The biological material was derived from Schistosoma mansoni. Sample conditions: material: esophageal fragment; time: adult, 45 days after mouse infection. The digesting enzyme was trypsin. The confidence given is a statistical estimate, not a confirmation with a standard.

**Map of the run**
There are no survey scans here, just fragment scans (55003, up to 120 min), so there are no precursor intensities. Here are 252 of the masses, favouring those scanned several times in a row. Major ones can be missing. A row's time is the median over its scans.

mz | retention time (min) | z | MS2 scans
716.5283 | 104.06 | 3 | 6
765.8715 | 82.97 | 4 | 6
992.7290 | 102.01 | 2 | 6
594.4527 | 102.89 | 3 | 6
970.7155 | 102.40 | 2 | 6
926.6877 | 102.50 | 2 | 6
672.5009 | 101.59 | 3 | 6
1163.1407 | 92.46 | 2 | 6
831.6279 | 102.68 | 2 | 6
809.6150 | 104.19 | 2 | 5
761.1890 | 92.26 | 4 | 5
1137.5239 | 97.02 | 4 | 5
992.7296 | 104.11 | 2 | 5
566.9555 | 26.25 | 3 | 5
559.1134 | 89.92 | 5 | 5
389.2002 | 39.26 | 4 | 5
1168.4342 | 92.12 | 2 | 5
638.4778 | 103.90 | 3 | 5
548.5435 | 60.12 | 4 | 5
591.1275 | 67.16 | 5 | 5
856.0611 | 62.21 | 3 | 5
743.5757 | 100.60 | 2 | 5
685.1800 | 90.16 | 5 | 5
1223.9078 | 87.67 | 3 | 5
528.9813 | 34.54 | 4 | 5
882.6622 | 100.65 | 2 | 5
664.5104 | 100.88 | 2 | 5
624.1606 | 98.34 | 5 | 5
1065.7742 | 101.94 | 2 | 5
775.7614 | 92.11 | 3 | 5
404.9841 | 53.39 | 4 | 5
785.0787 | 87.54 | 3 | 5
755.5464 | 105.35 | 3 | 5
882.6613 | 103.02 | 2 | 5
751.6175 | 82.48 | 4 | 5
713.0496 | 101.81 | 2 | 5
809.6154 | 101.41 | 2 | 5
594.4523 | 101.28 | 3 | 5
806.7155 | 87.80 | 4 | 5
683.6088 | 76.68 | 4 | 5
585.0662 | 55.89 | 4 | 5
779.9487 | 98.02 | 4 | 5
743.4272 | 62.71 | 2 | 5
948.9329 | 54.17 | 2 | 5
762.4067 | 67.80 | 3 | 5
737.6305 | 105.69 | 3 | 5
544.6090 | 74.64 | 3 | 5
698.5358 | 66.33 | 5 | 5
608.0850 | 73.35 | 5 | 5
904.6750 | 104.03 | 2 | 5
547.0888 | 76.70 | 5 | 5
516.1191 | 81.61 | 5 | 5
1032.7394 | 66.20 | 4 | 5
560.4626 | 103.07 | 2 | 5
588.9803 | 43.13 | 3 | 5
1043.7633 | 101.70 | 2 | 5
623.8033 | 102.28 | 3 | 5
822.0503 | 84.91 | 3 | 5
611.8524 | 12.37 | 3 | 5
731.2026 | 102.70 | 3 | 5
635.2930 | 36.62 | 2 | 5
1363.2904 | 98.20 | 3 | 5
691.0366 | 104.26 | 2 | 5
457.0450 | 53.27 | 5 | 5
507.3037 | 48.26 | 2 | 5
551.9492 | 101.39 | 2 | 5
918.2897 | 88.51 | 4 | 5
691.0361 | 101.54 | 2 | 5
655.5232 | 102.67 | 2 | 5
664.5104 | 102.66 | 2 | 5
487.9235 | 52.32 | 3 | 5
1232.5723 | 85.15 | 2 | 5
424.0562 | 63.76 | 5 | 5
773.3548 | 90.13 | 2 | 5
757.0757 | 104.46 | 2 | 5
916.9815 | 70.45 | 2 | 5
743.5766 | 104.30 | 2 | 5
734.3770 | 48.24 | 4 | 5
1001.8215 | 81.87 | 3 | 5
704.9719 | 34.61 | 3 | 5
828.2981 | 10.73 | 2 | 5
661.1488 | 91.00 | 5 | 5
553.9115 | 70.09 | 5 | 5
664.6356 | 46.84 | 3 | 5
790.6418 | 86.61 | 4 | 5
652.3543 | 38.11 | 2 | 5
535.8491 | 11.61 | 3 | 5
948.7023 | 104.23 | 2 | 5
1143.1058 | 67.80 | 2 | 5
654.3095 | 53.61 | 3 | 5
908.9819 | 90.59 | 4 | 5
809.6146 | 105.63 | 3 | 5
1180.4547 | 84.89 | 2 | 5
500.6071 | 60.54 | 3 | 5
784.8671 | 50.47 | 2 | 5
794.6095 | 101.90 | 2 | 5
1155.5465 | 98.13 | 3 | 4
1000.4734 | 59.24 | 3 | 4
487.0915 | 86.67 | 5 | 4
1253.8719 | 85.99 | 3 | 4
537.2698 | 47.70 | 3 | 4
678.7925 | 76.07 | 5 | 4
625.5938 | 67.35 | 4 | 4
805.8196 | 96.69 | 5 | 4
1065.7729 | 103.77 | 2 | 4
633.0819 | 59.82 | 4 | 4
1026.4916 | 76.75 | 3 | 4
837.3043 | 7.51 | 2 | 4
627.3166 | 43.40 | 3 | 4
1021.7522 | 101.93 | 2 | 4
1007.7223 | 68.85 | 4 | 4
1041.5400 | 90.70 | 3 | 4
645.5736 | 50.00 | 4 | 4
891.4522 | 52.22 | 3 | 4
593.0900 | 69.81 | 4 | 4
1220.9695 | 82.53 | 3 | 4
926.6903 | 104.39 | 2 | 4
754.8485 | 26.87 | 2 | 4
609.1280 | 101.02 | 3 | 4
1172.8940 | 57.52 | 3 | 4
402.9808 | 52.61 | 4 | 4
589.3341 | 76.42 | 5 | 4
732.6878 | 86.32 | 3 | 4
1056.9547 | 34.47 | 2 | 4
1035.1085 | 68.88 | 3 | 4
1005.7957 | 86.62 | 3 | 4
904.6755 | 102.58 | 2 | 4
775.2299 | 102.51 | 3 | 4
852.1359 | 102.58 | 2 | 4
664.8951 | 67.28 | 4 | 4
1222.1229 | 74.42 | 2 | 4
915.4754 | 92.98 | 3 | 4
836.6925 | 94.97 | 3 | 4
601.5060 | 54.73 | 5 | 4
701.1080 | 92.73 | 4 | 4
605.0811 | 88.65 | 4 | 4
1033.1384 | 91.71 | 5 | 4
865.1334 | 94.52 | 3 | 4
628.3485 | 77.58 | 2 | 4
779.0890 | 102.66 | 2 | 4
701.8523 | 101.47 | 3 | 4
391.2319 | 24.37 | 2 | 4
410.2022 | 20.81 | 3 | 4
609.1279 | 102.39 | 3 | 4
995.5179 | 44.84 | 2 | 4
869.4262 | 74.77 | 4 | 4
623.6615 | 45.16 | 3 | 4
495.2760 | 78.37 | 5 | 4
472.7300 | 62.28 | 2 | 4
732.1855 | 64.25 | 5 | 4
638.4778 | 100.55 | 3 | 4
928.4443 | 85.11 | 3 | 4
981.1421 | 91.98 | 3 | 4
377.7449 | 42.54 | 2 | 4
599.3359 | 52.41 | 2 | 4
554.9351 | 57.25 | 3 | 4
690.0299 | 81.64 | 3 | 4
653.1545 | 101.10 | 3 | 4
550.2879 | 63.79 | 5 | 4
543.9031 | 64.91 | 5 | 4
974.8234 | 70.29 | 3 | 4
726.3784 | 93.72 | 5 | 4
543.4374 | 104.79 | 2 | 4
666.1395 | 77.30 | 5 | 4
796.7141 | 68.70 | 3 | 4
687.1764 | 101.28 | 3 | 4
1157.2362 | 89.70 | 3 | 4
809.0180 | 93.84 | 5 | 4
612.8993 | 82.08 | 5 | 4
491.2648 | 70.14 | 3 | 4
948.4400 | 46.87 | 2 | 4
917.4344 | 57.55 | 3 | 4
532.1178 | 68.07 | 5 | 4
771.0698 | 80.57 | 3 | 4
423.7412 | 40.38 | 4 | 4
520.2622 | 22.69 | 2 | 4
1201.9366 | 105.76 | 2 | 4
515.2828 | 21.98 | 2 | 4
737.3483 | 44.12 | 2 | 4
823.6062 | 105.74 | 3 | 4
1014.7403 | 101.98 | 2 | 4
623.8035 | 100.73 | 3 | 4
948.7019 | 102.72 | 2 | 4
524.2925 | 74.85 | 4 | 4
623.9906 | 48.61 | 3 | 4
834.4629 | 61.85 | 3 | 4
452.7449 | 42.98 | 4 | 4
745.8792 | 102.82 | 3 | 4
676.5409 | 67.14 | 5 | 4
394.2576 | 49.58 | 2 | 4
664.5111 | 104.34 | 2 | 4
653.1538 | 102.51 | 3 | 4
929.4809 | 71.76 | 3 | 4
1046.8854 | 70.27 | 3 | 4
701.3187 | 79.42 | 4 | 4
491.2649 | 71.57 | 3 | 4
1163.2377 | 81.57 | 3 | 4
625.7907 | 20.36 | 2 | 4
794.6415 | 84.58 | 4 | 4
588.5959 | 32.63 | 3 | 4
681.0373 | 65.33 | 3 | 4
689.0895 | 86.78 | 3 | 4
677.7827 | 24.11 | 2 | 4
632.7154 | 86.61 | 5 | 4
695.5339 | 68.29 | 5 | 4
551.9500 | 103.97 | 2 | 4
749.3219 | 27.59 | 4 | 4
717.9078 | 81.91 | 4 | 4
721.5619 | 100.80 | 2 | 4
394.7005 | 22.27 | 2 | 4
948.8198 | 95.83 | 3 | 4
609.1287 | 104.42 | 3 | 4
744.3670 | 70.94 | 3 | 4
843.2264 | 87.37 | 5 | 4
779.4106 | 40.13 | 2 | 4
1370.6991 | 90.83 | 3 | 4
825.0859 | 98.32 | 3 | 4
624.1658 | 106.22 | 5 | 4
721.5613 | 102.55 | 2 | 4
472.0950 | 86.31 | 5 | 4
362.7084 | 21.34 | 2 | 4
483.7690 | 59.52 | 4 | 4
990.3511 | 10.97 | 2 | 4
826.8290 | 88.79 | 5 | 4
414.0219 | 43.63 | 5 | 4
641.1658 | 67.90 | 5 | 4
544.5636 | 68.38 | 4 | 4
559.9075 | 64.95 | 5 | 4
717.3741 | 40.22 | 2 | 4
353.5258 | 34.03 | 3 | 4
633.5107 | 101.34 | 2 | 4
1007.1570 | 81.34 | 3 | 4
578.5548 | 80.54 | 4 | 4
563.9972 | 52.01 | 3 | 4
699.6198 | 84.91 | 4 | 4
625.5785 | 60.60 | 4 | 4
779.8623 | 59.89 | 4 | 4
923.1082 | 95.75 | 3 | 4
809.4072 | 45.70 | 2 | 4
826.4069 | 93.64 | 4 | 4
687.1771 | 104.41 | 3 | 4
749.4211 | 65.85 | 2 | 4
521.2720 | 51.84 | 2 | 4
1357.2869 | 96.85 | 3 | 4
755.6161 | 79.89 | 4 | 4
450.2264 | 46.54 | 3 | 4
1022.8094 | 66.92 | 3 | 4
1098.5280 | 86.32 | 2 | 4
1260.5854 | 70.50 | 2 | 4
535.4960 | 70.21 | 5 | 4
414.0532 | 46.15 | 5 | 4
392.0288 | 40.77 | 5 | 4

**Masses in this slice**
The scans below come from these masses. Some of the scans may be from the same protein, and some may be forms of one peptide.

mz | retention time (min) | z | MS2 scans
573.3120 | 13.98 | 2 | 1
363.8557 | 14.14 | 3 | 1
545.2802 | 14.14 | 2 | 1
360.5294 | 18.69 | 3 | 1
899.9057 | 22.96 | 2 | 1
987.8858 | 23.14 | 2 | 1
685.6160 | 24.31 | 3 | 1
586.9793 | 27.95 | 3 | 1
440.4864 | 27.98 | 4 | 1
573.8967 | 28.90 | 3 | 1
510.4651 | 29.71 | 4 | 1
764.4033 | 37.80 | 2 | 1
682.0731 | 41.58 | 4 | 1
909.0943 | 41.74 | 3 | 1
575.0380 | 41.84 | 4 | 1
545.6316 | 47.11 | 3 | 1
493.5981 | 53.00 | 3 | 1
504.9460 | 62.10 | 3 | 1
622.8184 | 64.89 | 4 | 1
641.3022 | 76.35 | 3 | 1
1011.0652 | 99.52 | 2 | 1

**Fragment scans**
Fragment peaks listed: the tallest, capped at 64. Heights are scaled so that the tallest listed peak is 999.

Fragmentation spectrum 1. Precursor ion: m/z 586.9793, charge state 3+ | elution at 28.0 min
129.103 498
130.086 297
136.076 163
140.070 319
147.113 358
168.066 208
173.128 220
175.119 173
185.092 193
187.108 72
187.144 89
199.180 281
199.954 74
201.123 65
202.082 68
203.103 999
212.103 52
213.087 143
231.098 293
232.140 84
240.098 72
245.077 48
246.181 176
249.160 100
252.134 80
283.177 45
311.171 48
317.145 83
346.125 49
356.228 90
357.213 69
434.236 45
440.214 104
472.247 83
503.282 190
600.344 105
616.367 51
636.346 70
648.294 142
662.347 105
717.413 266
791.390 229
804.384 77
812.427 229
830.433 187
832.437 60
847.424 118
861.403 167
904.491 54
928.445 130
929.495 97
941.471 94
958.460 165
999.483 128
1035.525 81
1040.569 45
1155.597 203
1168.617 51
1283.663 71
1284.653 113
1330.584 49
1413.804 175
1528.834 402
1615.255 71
Peak identities: 129.103 (y1-H2O), 130.086 (y1-NH3), 147.113 (y1), 173.128 (int(SL-CO)), 201.123 (int(SL)), 203.103 (a2), 213.087 (b2-H2O), 231.098 (b2), 245.077 (int(ED)), 246.181 (y2), 346.125 (b3), 356.228 (y3-H2O), 357.213 (y3-NH3), 503.282 (y4), 616.367 (y5), 717.413 (y6), 812.427 (b7-H2O), 830.433 (b7), 832.437 (y7), 929.495 (y8), 1040.569 (y9-NH3), 1413.804 (y12), 1528.834 (y13)
Putative IDs: {"TEDSLRKPDTIEQVK": 0.99}

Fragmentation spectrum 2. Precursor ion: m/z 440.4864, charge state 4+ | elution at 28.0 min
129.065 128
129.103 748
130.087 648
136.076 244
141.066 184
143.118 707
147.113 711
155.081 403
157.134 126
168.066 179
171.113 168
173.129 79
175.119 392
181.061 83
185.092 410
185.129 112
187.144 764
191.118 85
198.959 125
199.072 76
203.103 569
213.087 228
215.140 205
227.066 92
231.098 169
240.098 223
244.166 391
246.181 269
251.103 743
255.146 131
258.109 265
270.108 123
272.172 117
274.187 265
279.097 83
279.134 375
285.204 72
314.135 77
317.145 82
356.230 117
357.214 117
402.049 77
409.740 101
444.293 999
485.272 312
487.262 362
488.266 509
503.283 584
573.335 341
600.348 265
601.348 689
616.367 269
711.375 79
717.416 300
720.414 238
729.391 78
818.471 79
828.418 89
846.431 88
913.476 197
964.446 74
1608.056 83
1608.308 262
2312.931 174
The same neutral mass as scan 1, at another charge and at about the same time. The peaks in common include scan 1's b2, y1, y2, y4, y5 and y6.
Peak identities: 129.103 (y1-H2O), 130.087 (y1-NH3), 147.113 (y1), 203.103 (a2), 213.087 (b2-H2O), 231.098 (b2), 246.181 (y2), 314.135 (int(PDT)), 356.230 (y3-H2O), 357.214 (y3-NH3), 485.272 (y4-H2O), 503.283 (y4), 616.367 (y5), 717.416 (y6)
Putative IDs: {"TEDSLRKPDTIEQVK": 0.90}

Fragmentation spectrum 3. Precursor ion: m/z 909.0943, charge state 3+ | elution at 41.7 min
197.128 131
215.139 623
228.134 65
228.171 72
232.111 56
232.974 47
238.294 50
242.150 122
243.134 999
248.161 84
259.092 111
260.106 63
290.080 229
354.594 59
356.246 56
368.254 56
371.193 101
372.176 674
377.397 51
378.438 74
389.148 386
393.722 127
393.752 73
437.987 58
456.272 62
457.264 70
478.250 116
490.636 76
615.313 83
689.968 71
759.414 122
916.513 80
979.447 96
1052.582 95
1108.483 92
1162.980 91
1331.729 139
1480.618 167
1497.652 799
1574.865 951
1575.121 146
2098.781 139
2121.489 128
Peak identities: 215.139 (a2), 228.134 (int(QV)), 228.171 (int(VK)), 232.111 (int(VC[+57.0215]-CO)), 242.150 (int(IQ)), 243.134 (b2), 248.161 (y2), 259.092 (int(EE)), 260.106 (int(VC[+57.0215])), 290.080 (int(C[+57.0215]E)), 371.193 (int(EIQ)), 372.176 (b3), 389.148 (int(VC[+57.0215]E)), 478.250 (y4), 615.313 (y5), 979.447 (y8), 1108.483 (y9), 1480.618 (y12-NH3), 1497.652 (y12)
Putative IDs: {"LEEIQVC[+57.0215]EVKPYEESYNHTETK": 0.90}

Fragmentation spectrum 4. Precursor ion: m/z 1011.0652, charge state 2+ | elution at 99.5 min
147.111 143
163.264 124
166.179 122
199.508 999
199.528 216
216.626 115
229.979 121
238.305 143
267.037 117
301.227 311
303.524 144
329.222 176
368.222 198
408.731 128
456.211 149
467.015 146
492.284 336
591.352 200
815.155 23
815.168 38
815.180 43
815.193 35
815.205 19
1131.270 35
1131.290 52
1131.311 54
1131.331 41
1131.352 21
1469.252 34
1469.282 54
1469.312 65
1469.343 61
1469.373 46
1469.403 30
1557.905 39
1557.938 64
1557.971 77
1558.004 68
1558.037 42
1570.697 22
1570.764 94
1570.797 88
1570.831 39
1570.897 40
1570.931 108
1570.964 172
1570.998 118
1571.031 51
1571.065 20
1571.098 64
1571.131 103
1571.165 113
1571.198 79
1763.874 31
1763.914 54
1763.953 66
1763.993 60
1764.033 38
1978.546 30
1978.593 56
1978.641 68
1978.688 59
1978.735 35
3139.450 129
Peak identities: no assignments
Putative IDs: not identified

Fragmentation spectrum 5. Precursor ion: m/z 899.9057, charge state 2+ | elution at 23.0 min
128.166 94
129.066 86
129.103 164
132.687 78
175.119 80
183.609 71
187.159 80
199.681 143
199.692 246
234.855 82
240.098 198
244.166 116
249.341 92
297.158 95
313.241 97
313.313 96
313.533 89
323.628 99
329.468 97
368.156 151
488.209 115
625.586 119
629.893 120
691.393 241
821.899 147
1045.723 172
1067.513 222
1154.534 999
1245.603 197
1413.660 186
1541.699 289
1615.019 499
Peak identities: 129.066 (int(AG)), 129.103 (y1-H2O), 240.098 (b2-H2O), 244.166 (y2), 368.156 (b4-H2O), 691.393 (y5), 1067.513 (y9), 1154.534 (y10), 1413.660 (y12), 1541.699 (y14)
Putative IDs: {"EQAGC[+57.0215]VSSSSDQYRPK": 0.90}

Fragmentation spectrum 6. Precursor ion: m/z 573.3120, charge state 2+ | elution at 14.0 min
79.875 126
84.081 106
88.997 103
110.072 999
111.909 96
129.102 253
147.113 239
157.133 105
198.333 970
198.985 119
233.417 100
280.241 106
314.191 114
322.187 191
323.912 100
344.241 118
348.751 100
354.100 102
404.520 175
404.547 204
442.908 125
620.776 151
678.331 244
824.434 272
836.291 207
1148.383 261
Peak identities: no assignments
Putative IDs: unknown

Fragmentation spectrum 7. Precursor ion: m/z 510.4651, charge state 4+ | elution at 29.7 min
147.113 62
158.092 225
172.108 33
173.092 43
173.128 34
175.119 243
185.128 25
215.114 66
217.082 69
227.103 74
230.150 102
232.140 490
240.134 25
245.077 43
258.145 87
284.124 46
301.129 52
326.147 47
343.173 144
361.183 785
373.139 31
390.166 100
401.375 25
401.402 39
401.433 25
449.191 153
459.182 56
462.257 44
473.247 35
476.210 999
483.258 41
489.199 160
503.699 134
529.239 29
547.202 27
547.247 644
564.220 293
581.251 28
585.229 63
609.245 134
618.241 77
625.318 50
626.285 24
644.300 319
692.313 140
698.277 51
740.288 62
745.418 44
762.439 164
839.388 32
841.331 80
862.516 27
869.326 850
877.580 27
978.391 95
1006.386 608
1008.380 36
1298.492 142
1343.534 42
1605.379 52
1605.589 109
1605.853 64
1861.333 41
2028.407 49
Peak identities: 158.092 (y1-NH3), 175.119 (y1), 215.114 (y2-NH3), 217.082 (int(DE-CO)), 227.103 (int(EP)), 232.140 (y2), 245.077 (int(DE)), 284.124 (int(PAD)), 301.129 (int(HY)), 343.173 (y3-H2O), 361.183 (y3), 390.166 (int(YEP)), 459.182 (y4-NH3), 476.210 (y4), 503.699 (b7 2+), 529.239 (y5-H2O), 547.247 (y5), 581.251 (a4), 585.229 (b8 2+), 609.245 (b4), 626.285 (y6-H2O), 644.300 (y6), 698.277 (b10 2+), 740.288 (b5), 841.331 (a6), 869.326 (b6), 978.391 (a7), 1006.386 (b7), 1298.492 (b9)
Putative IDs: {"YRC[+57.0215]EMEHYEPPADEGR": 0.99}

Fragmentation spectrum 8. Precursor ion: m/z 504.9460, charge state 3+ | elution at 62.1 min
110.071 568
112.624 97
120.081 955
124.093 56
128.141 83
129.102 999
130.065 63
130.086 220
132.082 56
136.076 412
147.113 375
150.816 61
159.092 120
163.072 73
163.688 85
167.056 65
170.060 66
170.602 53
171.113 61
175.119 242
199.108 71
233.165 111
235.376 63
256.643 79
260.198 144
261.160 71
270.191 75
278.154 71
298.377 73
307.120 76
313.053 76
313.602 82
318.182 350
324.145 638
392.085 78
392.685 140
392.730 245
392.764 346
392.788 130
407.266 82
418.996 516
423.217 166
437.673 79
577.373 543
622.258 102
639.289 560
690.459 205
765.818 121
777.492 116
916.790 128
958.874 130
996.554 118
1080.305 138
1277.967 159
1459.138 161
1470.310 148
Peak identities: 110.071 (imm(H)), 120.081 (imm(F)), 129.102 (y1-H2O), 130.086 (y1-NH3), 147.113 (y1), 159.092 (imm(W)), 171.113 (int(LG)), 233.165 (int(LF-CO)), 260.198 (y2), 261.160 (int(LF)), 318.182 (int(GLF)), 324.145 (b2), 407.266 (y3), 423.217 (b3), 577.373 (y5), 639.289 (b5), 690.459 (y6), 777.492 (y7)
Putative IDs: {"WHVTDPSLGLFIK": 0.99}

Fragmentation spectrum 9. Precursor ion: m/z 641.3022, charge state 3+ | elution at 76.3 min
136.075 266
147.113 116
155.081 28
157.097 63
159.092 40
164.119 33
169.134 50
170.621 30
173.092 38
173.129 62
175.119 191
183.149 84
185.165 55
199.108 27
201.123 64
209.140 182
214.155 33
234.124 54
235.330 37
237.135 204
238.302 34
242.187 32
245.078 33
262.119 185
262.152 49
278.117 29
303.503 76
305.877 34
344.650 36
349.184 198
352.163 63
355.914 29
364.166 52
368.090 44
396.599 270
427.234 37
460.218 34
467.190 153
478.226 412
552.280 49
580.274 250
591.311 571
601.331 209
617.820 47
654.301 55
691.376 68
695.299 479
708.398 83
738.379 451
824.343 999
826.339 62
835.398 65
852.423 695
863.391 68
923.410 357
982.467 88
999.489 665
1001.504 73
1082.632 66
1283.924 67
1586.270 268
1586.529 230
Peak identities: 175.119 (y1), 209.140 (a2), 234.124 (int(FN-CO)), 237.135 (b2), 245.078 (int(DE)), 262.119 (int(FN)), 262.152 (y2), 349.184 (y3), 352.163 (b3), 460.218 (y4-H2O), 467.190 (b4), 478.226 (y4), 552.280 (a5), 580.274 (b5), 591.311 (y5), 695.299 (b6), 738.379 (y6), 824.343 (b7), 835.398 (y7-NH3), 852.423 (y7), 923.410 (b8), 982.467 (y8-NH3), 999.489 (y8)
Putative IDs: {"HVDDLDEVFNFLESSR": 0.99}

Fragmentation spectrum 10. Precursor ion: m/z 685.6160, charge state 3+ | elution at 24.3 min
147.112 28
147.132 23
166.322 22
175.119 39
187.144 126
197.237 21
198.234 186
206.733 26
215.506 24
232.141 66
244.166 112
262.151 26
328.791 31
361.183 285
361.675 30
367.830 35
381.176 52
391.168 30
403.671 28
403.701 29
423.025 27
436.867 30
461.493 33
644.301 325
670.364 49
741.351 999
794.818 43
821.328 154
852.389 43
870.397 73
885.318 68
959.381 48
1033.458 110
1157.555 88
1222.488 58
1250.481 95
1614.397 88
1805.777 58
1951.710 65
Compared with scan 7, the neutral mass is about 15.99 Da heavier. The peaks in common include scan 7's y1, y2, y3 and y6. Shifted by that mass: that scan's b6 to 885.318.
Peak identities: 175.119 (y1), 232.141 (y2), 361.183 (y3), 381.176 (int(PPAD)), 644.301 (y6), 741.351 (y7), 821.328 (b6-CH4SO), 852.389 (y8-H2O), 870.397 (y8), 885.318 (b6), 1033.458 (y9), 1250.481 (b9-CH4SO)
Putative IDs: {"YRC[+57.0215]EM[+15.9949]EHYEPPADEGR": 0.99}

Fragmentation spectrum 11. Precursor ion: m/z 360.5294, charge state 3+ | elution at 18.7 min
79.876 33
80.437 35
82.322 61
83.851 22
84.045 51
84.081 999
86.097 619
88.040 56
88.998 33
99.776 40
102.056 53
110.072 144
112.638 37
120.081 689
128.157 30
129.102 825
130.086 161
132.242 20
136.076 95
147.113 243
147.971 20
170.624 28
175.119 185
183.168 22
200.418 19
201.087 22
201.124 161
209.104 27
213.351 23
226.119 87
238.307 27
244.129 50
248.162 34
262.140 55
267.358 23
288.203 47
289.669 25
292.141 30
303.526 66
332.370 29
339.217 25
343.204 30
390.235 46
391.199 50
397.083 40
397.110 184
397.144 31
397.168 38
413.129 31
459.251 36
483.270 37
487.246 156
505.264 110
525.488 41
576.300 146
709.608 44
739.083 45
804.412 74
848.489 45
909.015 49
Peak identities: 84.081 (imm(K-NH3)), 86.097 (imm(L/I)), 88.040 (imm(D)), 120.081 (imm(F)), 129.102 (y1-H2O), 130.086 (y1-NH3), 147.113 (y1), 244.129 (y2-H2O), 262.140 (y2), 390.235 (y3), 391.199 (b3), 505.264 (y4), 576.300 (y5), 804.412 (y7)
Putative IDs: {"FKDLADKDK": 0.99}

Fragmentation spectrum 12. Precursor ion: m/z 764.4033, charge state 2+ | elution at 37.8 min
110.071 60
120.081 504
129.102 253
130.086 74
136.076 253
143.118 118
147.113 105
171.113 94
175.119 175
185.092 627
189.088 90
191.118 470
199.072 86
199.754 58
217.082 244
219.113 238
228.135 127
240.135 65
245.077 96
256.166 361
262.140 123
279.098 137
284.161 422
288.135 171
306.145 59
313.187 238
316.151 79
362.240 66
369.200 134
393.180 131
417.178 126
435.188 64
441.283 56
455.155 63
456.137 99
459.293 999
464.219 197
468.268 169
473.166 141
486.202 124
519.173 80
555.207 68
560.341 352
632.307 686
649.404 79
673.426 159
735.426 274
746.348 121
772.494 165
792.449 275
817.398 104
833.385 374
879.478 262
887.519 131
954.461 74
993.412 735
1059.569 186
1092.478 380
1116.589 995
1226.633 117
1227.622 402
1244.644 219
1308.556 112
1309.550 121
Peak identities: 129.102 (y1-H2O), 130.086 (y1-NH3), 147.113 (y1), 185.092 (b2), 256.166 (a3), 284.161 (b3), 313.187 (int(PSK)), 362.240 (y3), 441.283 (y4-H2O), 459.293 (y4), 560.341 (y5), 673.426 (y6), 772.494 (y7), 887.519 (y8), 1059.569 (y10), 1116.589 (y11), 1226.633 (y12-H2O), 1227.622 (y12-NH3), 1244.644 (y12)
Putative IDs: {"[+42.0106]-AAVQGGDDVLTPSKK": 0.99}

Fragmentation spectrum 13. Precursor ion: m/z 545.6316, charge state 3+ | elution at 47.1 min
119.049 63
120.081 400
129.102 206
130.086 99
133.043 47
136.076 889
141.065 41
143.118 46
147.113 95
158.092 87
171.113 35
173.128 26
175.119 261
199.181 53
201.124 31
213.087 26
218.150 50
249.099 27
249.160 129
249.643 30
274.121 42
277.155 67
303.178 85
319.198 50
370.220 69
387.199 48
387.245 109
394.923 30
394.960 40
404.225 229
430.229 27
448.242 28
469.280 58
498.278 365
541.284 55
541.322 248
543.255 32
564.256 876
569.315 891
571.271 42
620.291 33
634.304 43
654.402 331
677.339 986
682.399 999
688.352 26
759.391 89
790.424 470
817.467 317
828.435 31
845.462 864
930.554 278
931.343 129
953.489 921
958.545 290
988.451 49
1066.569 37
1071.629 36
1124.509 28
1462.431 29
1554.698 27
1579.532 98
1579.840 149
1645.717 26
Peak identities: 120.081 (b2-NH3 2+), 133.043 (imm(C(cam))), 136.076 (imm(Y)), 158.092 (y1-NH3), 175.119 (y1), 249.160 (int(IY-CO)), 249.643 (b4 2+), 274.121 (y5-NH3 2+), 277.155 (int(IY)), 303.178 (y3), 370.220 (b3), 387.199 (y4-NH3), 404.225 (y4), 498.278 (b4), 541.322 (a5), 564.256 (y5), 569.315 (b5), 654.402 (a6), 677.339 (y6), 682.399 (b6), 790.424 (y7), 817.467 (a7), 828.435 (b7-NH3), 845.462 (b7), 930.554 (a8), 953.489 (y8), 958.545 (b8), 1066.569 (y9), 1071.629 (b9)
Putative IDs: {"RVNQAIYLLC[+57.0215]TGAR": 0.99}

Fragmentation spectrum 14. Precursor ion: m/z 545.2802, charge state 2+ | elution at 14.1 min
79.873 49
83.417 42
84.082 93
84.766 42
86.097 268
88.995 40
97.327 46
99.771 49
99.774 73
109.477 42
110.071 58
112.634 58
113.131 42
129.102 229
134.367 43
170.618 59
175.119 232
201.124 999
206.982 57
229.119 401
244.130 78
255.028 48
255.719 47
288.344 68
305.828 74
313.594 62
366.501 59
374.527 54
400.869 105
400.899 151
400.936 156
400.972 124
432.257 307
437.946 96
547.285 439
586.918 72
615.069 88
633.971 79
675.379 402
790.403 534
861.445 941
Peak identities: 84.082 (imm(K-NH3)), 86.097 (imm(L/I)), 175.119 (y1), 201.124 (a2), 229.119 (b2), 244.130 (int(DK)), 432.257 (y3), 547.285 (y4), 675.379 (y5), 790.403 (y6), 861.445 (y7)
Putative IDs: {"DLADKDKER": 0.99}

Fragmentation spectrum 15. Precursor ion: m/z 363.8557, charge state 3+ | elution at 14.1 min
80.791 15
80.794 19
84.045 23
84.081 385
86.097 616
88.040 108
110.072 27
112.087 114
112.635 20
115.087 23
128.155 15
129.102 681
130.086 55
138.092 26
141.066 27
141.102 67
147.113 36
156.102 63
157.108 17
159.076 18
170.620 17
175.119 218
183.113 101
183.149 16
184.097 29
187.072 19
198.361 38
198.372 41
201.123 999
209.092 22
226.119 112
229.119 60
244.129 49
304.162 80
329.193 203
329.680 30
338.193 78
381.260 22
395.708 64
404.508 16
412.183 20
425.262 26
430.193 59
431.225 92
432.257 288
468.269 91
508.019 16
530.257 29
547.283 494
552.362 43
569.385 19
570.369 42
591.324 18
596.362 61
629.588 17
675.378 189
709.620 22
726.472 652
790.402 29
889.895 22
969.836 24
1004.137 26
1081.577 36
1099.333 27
The same neutral mass as scan 14, at another charge and at about the same time. Recurring here: that scan's b2, y1, y3, y4, y5 and y6.
Peak identities: 84.045 (imm(E-H2O)), 84.081 (imm(K-NH3)), 86.097 (imm(L/I)), 88.040 (a1), 112.087 (imm(R-NH3)), 157.108 (y1-H2O), 159.076 (int(AD-CO)), 175.119 (y1), 187.072 (int(AD)), 201.123 (a2), 229.119 (b2), 244.129 (int(DK)), 304.162 (y2), 329.680 (y5-NH3 2+), 338.193 (y5 2+), 395.708 (y6 2+), 430.193 (int(ADKD)), 431.225 (y7 2+), 432.257 (y3), 530.257 (y4-NH3), 547.283 (y4), 675.378 (y5), 790.402 (y6)
Putative IDs: {"DLADKDKER": 0.99}

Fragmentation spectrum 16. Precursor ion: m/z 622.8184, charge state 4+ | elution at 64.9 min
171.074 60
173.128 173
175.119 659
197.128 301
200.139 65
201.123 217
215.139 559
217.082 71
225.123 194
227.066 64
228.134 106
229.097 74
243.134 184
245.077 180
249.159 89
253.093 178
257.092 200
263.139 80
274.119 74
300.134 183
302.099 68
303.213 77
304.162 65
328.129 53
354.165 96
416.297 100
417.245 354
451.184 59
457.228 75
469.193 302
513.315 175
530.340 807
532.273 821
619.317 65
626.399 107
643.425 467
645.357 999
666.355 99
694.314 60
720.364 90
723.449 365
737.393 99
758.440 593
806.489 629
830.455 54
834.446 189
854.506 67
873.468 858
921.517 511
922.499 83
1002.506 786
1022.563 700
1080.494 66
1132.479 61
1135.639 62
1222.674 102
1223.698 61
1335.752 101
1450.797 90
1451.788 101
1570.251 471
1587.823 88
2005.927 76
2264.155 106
Peak identities: 175.119 (y1), 200.139 (y3-NH3 2+), 274.119 (b2), 302.099 (int(ADD)), 303.213 (y2), 416.297 (y3), 513.315 (y4-NH3), 530.340 (y4), 626.399 (y5-NH3), 643.425 (y5), 806.489 (y6), 921.517 (y7), 1022.563 (y8), 1135.639 (y9), 1222.674 (y10), 1335.752 (y11), 1450.797 (y12), 1451.788 (y12 isotope), 1587.823 (y13)
Putative IDs: {"WSADDLNVHDLSLTDYINIKR": 0.99}
Probably mixed in: ELEDLLDLER (2+, m/z 622.82): 243.134 (b2), 304.162 (y2), 417.245 (y3), 532.273 (y4), 645.357 (y5), 758.440 (y6), 873.468 (y7), 1002.506 (y8)

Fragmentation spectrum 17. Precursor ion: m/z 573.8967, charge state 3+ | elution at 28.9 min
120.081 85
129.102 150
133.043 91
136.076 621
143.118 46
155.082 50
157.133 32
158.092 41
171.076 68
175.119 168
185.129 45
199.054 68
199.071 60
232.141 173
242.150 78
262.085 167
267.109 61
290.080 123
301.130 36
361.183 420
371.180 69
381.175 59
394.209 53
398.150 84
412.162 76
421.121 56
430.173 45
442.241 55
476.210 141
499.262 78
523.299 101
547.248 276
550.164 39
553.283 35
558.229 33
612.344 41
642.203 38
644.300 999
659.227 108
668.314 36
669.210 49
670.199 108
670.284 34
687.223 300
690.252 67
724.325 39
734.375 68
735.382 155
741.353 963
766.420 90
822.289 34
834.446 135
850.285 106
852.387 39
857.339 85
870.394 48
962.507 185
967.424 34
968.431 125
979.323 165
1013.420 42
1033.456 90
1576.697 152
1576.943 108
Compared with scan 7, this peptide measures about 319.16 Da lighter. Recurring here: scan 7's y1, y2, y3, y4, y5 and y6. Shifted by that mass: that scan's b4 to 290.080 (b2 here), b5 to 421.121 (b3 here), b6 to 550.164 (b4 here), b7 to 687.223 (b5 here), b9 to 979.323 (b7 here).
Peak identities: 133.043 (a1), 136.076 (imm(Y)), 158.092 (y1-NH3), 175.119 (y1), 232.141 (y2), 262.085 (a2), 267.109 (int(EH)), 290.080 (b2), 301.130 (int(HY)), 361.183 (y3), 371.180 (y7 2+), 381.175 (int(PPAD)), 398.150 (int(MEH)), 412.162 (int(EHY-H2O)), 421.121 (b3), 430.173 (int(EHY)), 476.210 (y4), 547.248 (y5), 550.164 (b4), 644.300 (y6), 659.227 (a5), 669.210 (b5-H2O), 687.223 (b5), 724.325 (y7-NH3), 741.353 (y7), 822.289 (a6), 850.285 (b6), 852.387 (y8-H2O), 870.394 (y8), 979.323 (b7), 1033.456 (y9)
Putative IDs: {"C[+57.0215]EMEHYEPPADEGR": 0.99}

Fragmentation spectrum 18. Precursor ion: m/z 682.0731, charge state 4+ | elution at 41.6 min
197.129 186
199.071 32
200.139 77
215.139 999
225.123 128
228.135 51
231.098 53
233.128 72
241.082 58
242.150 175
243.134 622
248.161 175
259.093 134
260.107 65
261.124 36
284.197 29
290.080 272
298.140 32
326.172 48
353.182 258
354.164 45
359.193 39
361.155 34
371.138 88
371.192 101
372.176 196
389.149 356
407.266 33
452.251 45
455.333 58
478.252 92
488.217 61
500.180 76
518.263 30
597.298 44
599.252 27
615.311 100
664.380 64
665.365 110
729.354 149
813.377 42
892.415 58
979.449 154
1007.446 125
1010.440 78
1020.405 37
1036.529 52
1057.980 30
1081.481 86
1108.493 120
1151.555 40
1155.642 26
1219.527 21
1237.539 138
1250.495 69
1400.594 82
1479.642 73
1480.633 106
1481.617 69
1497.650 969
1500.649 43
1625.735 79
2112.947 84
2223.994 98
Same neutral mass as scan 3, in a different charge state and at about the same time. Shared peaks include that scan's b2, b3, y2, y4, y5, y8, y9 and y12.
Peak identities: 200.139 (int(QV-CO)), 215.139 (a2), 225.123 (b2-H2O), 228.135 (int(QV)), 231.098 (int(TE)), 233.128 (int(PY-CO)), 241.082 (int(EE-H2O)), 242.150 (int(IQ)), 243.134 (b2), 248.161 (y2), 259.093 (int(EE)), 260.107 (int(VC[+57.0215])), 261.124 (int(PY)), 290.080 (int(C[+57.0215]E)), 298.140 (y7 3+), 353.182 (int(EIQ-H2O)), 354.164 (b3-H2O), 359.193 (y3-H2O), 371.138 (int(VC[+57.0215]E-H2O)), 371.192 (int(EIQ)), 372.176 (b3), 389.149 (int(VC[+57.0215]E)), 478.252 (y4), 488.217 (int(VC[+57.0215]EV)), 518.263 (int(KPYE)), 597.298 (y5-H2O), 615.311 (y5), 729.354 (y6), 813.377 (y13 2+), 892.415 (y7), 979.449 (y8), 1007.446 (y16 2+), 1108.493 (y9), 1219.527 (y10-H2O), 1237.539 (y10), 1400.594 (y11), 1479.642 (y12-H2O), 1480.633 (y12-NH3), 1497.650 (y12), 1625.735 (y13), 2112.947 (y17), 2223.994 (y18-NH3)
Putative IDs: {"LEEIQVC[+57.0215]EVKPYEESYNHTETK": 0.99}

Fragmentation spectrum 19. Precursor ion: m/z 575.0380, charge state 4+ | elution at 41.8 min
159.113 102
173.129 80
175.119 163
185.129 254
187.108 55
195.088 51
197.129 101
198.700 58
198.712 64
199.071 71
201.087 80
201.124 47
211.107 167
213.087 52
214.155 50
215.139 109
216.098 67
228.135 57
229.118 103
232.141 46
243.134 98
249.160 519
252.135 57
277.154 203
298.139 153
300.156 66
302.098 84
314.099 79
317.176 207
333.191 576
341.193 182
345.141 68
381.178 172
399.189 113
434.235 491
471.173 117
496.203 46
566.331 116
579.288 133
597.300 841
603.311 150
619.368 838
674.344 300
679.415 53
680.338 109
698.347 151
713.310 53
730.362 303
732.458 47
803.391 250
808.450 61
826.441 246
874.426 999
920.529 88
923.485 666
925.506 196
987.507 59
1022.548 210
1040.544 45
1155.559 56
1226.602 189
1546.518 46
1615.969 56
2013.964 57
Peak identities: 185.129 (b2), 300.156 (b3), 341.193 (y3), 680.338 (y6-H2O), 698.347 (y6), 713.310 (b7-H2O), 826.441 (y7), 925.506 (y8), 1040.544 (y9), 1155.559 (y10), 1226.602 (y11), 2013.964 (b19)
Putative IDs: {"ALDSEQSVQLADDVKLEN[+0.9840]GHK": 0.85}

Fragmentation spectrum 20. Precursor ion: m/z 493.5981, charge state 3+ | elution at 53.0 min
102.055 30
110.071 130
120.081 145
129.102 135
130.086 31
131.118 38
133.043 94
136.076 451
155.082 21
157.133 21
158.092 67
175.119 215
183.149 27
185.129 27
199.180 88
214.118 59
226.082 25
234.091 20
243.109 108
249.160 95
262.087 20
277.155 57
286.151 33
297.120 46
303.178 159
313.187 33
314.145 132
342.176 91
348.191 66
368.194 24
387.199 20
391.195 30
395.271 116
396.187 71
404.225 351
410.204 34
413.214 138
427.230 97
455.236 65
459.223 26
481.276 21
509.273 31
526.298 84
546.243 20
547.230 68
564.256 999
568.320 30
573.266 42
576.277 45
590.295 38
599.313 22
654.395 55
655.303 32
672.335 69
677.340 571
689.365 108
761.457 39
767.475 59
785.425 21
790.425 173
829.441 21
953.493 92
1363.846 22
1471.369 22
Compared with scan 13, this peptide measures about 156.10 Da lighter. The peaks in common include that scan's y1, y3, y4, y5, y6, y7 and y8. Moved by the same mass: scan 13's b3 to 214.118 (b2 here), b4 to 342.176 (b3 here), b5 to 413.214 (b4 here), b6 to 526.298 (b5 here), b7 to 689.365 (b6 here).
Peak identities: 133.043 (imm(C(cam))), 136.076 (imm(Y)), 157.133 (int(AI-CO)), 158.092 (y1-NH3), 175.119 (y1), 185.129 (int(AI)), 214.118 (b2), 234.091 (int(C[+57.0215]T-CO)), 243.109 (int(NQ)), 249.160 (int(IY-CO)), 262.087 (int(C[+57.0215]T)), 277.155 (int(IY)), 286.151 (y3-NH3), 303.178 (y3), 313.187 (int(QAI)), 314.145 (int(NQA)), 342.176 (b3), 348.191 (int(AIY)), 387.199 (y4-NH3), 396.187 (b4-NH3), 404.225 (y4), 413.214 (b4), 427.230 (int(NQAI)), 509.273 (b5-NH3), 526.298 (b5), 546.243 (y5-H2O), 547.230 (y5-NH3), 564.256 (y5), 672.335 (b6-NH3), 677.340 (y6), 689.365 (b6), 785.425 (b7-NH3), 790.425 (y7), 953.493 (y8)
Putative IDs: {"VNQAIYLLC[+57.0215]TGAR": 0.99}

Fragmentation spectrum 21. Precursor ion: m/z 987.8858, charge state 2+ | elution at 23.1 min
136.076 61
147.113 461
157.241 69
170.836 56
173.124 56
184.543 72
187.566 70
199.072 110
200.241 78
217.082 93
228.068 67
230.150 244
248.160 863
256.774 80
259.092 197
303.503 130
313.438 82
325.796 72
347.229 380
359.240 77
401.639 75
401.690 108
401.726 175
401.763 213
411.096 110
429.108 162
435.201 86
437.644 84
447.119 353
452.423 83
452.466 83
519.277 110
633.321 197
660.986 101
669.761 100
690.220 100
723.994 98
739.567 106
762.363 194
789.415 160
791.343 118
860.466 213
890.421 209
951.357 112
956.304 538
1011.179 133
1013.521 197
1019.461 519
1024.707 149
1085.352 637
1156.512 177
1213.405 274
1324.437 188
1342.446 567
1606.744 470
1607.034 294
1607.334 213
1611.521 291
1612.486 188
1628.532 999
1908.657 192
Peak identities: 147.113 (y1), 199.072 (int(SE-H2O)), 217.082 (int(SE)), 230.150 (y2-H2O), 248.160 (y2), 259.092 (int(EE)), 347.229 (y3), 429.108 (b4-H2O), 447.119 (b4), 519.277 (y5), 633.321 (y6), 762.363 (y7), 890.421 (y8), 956.304 (b8), 1019.461 (y9), 1085.352 (b9), 1156.512 (y10), 1213.405 (b10), 1324.437 (b11-H2O), 1342.446 (b11), 1611.521 (b14-NH3), 1628.532 (b14)
Putative IDs: {"C[+39.9949]SSEEENHEQENGDVTK": 0.70}

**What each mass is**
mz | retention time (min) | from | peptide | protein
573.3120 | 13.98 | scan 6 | no label | -
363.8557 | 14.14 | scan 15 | DLADKDKER | HMGB1
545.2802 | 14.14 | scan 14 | DLADKDKER | HMGB1
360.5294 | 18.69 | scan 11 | FKDLADKDK | HMGB1
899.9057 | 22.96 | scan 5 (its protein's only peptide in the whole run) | EQAGC[+57.0215]VSSSSDQYRPK | FHA domain-containing protein (A0A5K4F323) (rests on one peptide)
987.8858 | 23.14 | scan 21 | C[+39.9949]SSEEENHEQENGDVTK (uncertain) | Ovule protein (G4V6T7), if the peptide is right
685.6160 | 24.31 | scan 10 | YRC[+57.0215]EM[+15.9949]EHYEPPADEGR | HMGB1
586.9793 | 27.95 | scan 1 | TEDSLRKPDTIEQVK | Ovule protein (G4V6T7)
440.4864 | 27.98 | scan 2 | TEDSLRKPDTIEQVK | Ovule protein (G4V6T7)
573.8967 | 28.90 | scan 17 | C[+57.0215]EMEHYEPPADEGR | HMGB1
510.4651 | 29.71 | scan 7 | YRC[+57.0215]EMEHYEPPADEGR | HMGB1
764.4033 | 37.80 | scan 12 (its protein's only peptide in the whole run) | [+42.0106]-AAVQGGDDVLTPSKK | Uncharacterized protein (A0A5K4F5D2) (rests on one peptide)
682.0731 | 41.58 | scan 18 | LEEIQVC[+57.0215]EVKPYEESYNHTETK | Ovule protein (G4V6T7)
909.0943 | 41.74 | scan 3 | LEEIQVC[+57.0215]EVKPYEESYNHTETK | Ovule protein (G4V6T7)
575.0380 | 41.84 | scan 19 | ALDSEQSVQLADDVKLEN[+0.9840]GHK | Ovule protein (G4V6T7)
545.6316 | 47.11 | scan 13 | RVNQAIYLLC[+57.0215]TGAR | Putative 40s ribosomal protein S5 (G4V605)
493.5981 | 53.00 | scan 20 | VNQAIYLLC[+57.0215]TGAR | Putative 40s ribosomal protein S5 (G4V605)
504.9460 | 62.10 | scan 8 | WHVTDPSLGLFIK | tRNA selenocysteine-associated protein 1 (G4VNR3)
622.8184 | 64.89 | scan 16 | WSADDLNVHDLSLTDYINIKR | Putative 40s ribosomal protein S5 (G4V605)
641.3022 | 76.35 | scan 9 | HVDDLDEVFNFLESSR | tRNA selenocysteine-associated protein 1 (G4VNR3)
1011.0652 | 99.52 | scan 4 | no label | -

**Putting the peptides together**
- Scans 1, 2, 3, 18 and 19: 3 peptides of Ovule protein (G4V6T7). These scans cover residues 17-52 and 170-191 of its 291 residues. Scan 21 may belong here too.
- Scans 7, 10, 11, 14, 15 and 17: 4 peptides of High mobility group B1 (HMGB1, Q6RYS1). These scans cover residues 59-85 of its 176 residues.
- Scans 8 and 9: 2 peptides of tRNA selenocysteine-associated protein 1 (G4VNR3). These scans cover residues 317-345 of its 348 residues.
- Scans 13, 16 and 20: 3 peptides of Putative 40s ribosomal protein S5 (G4V605). These scans cover residues 13-33 and 136-149 of its 194 residues.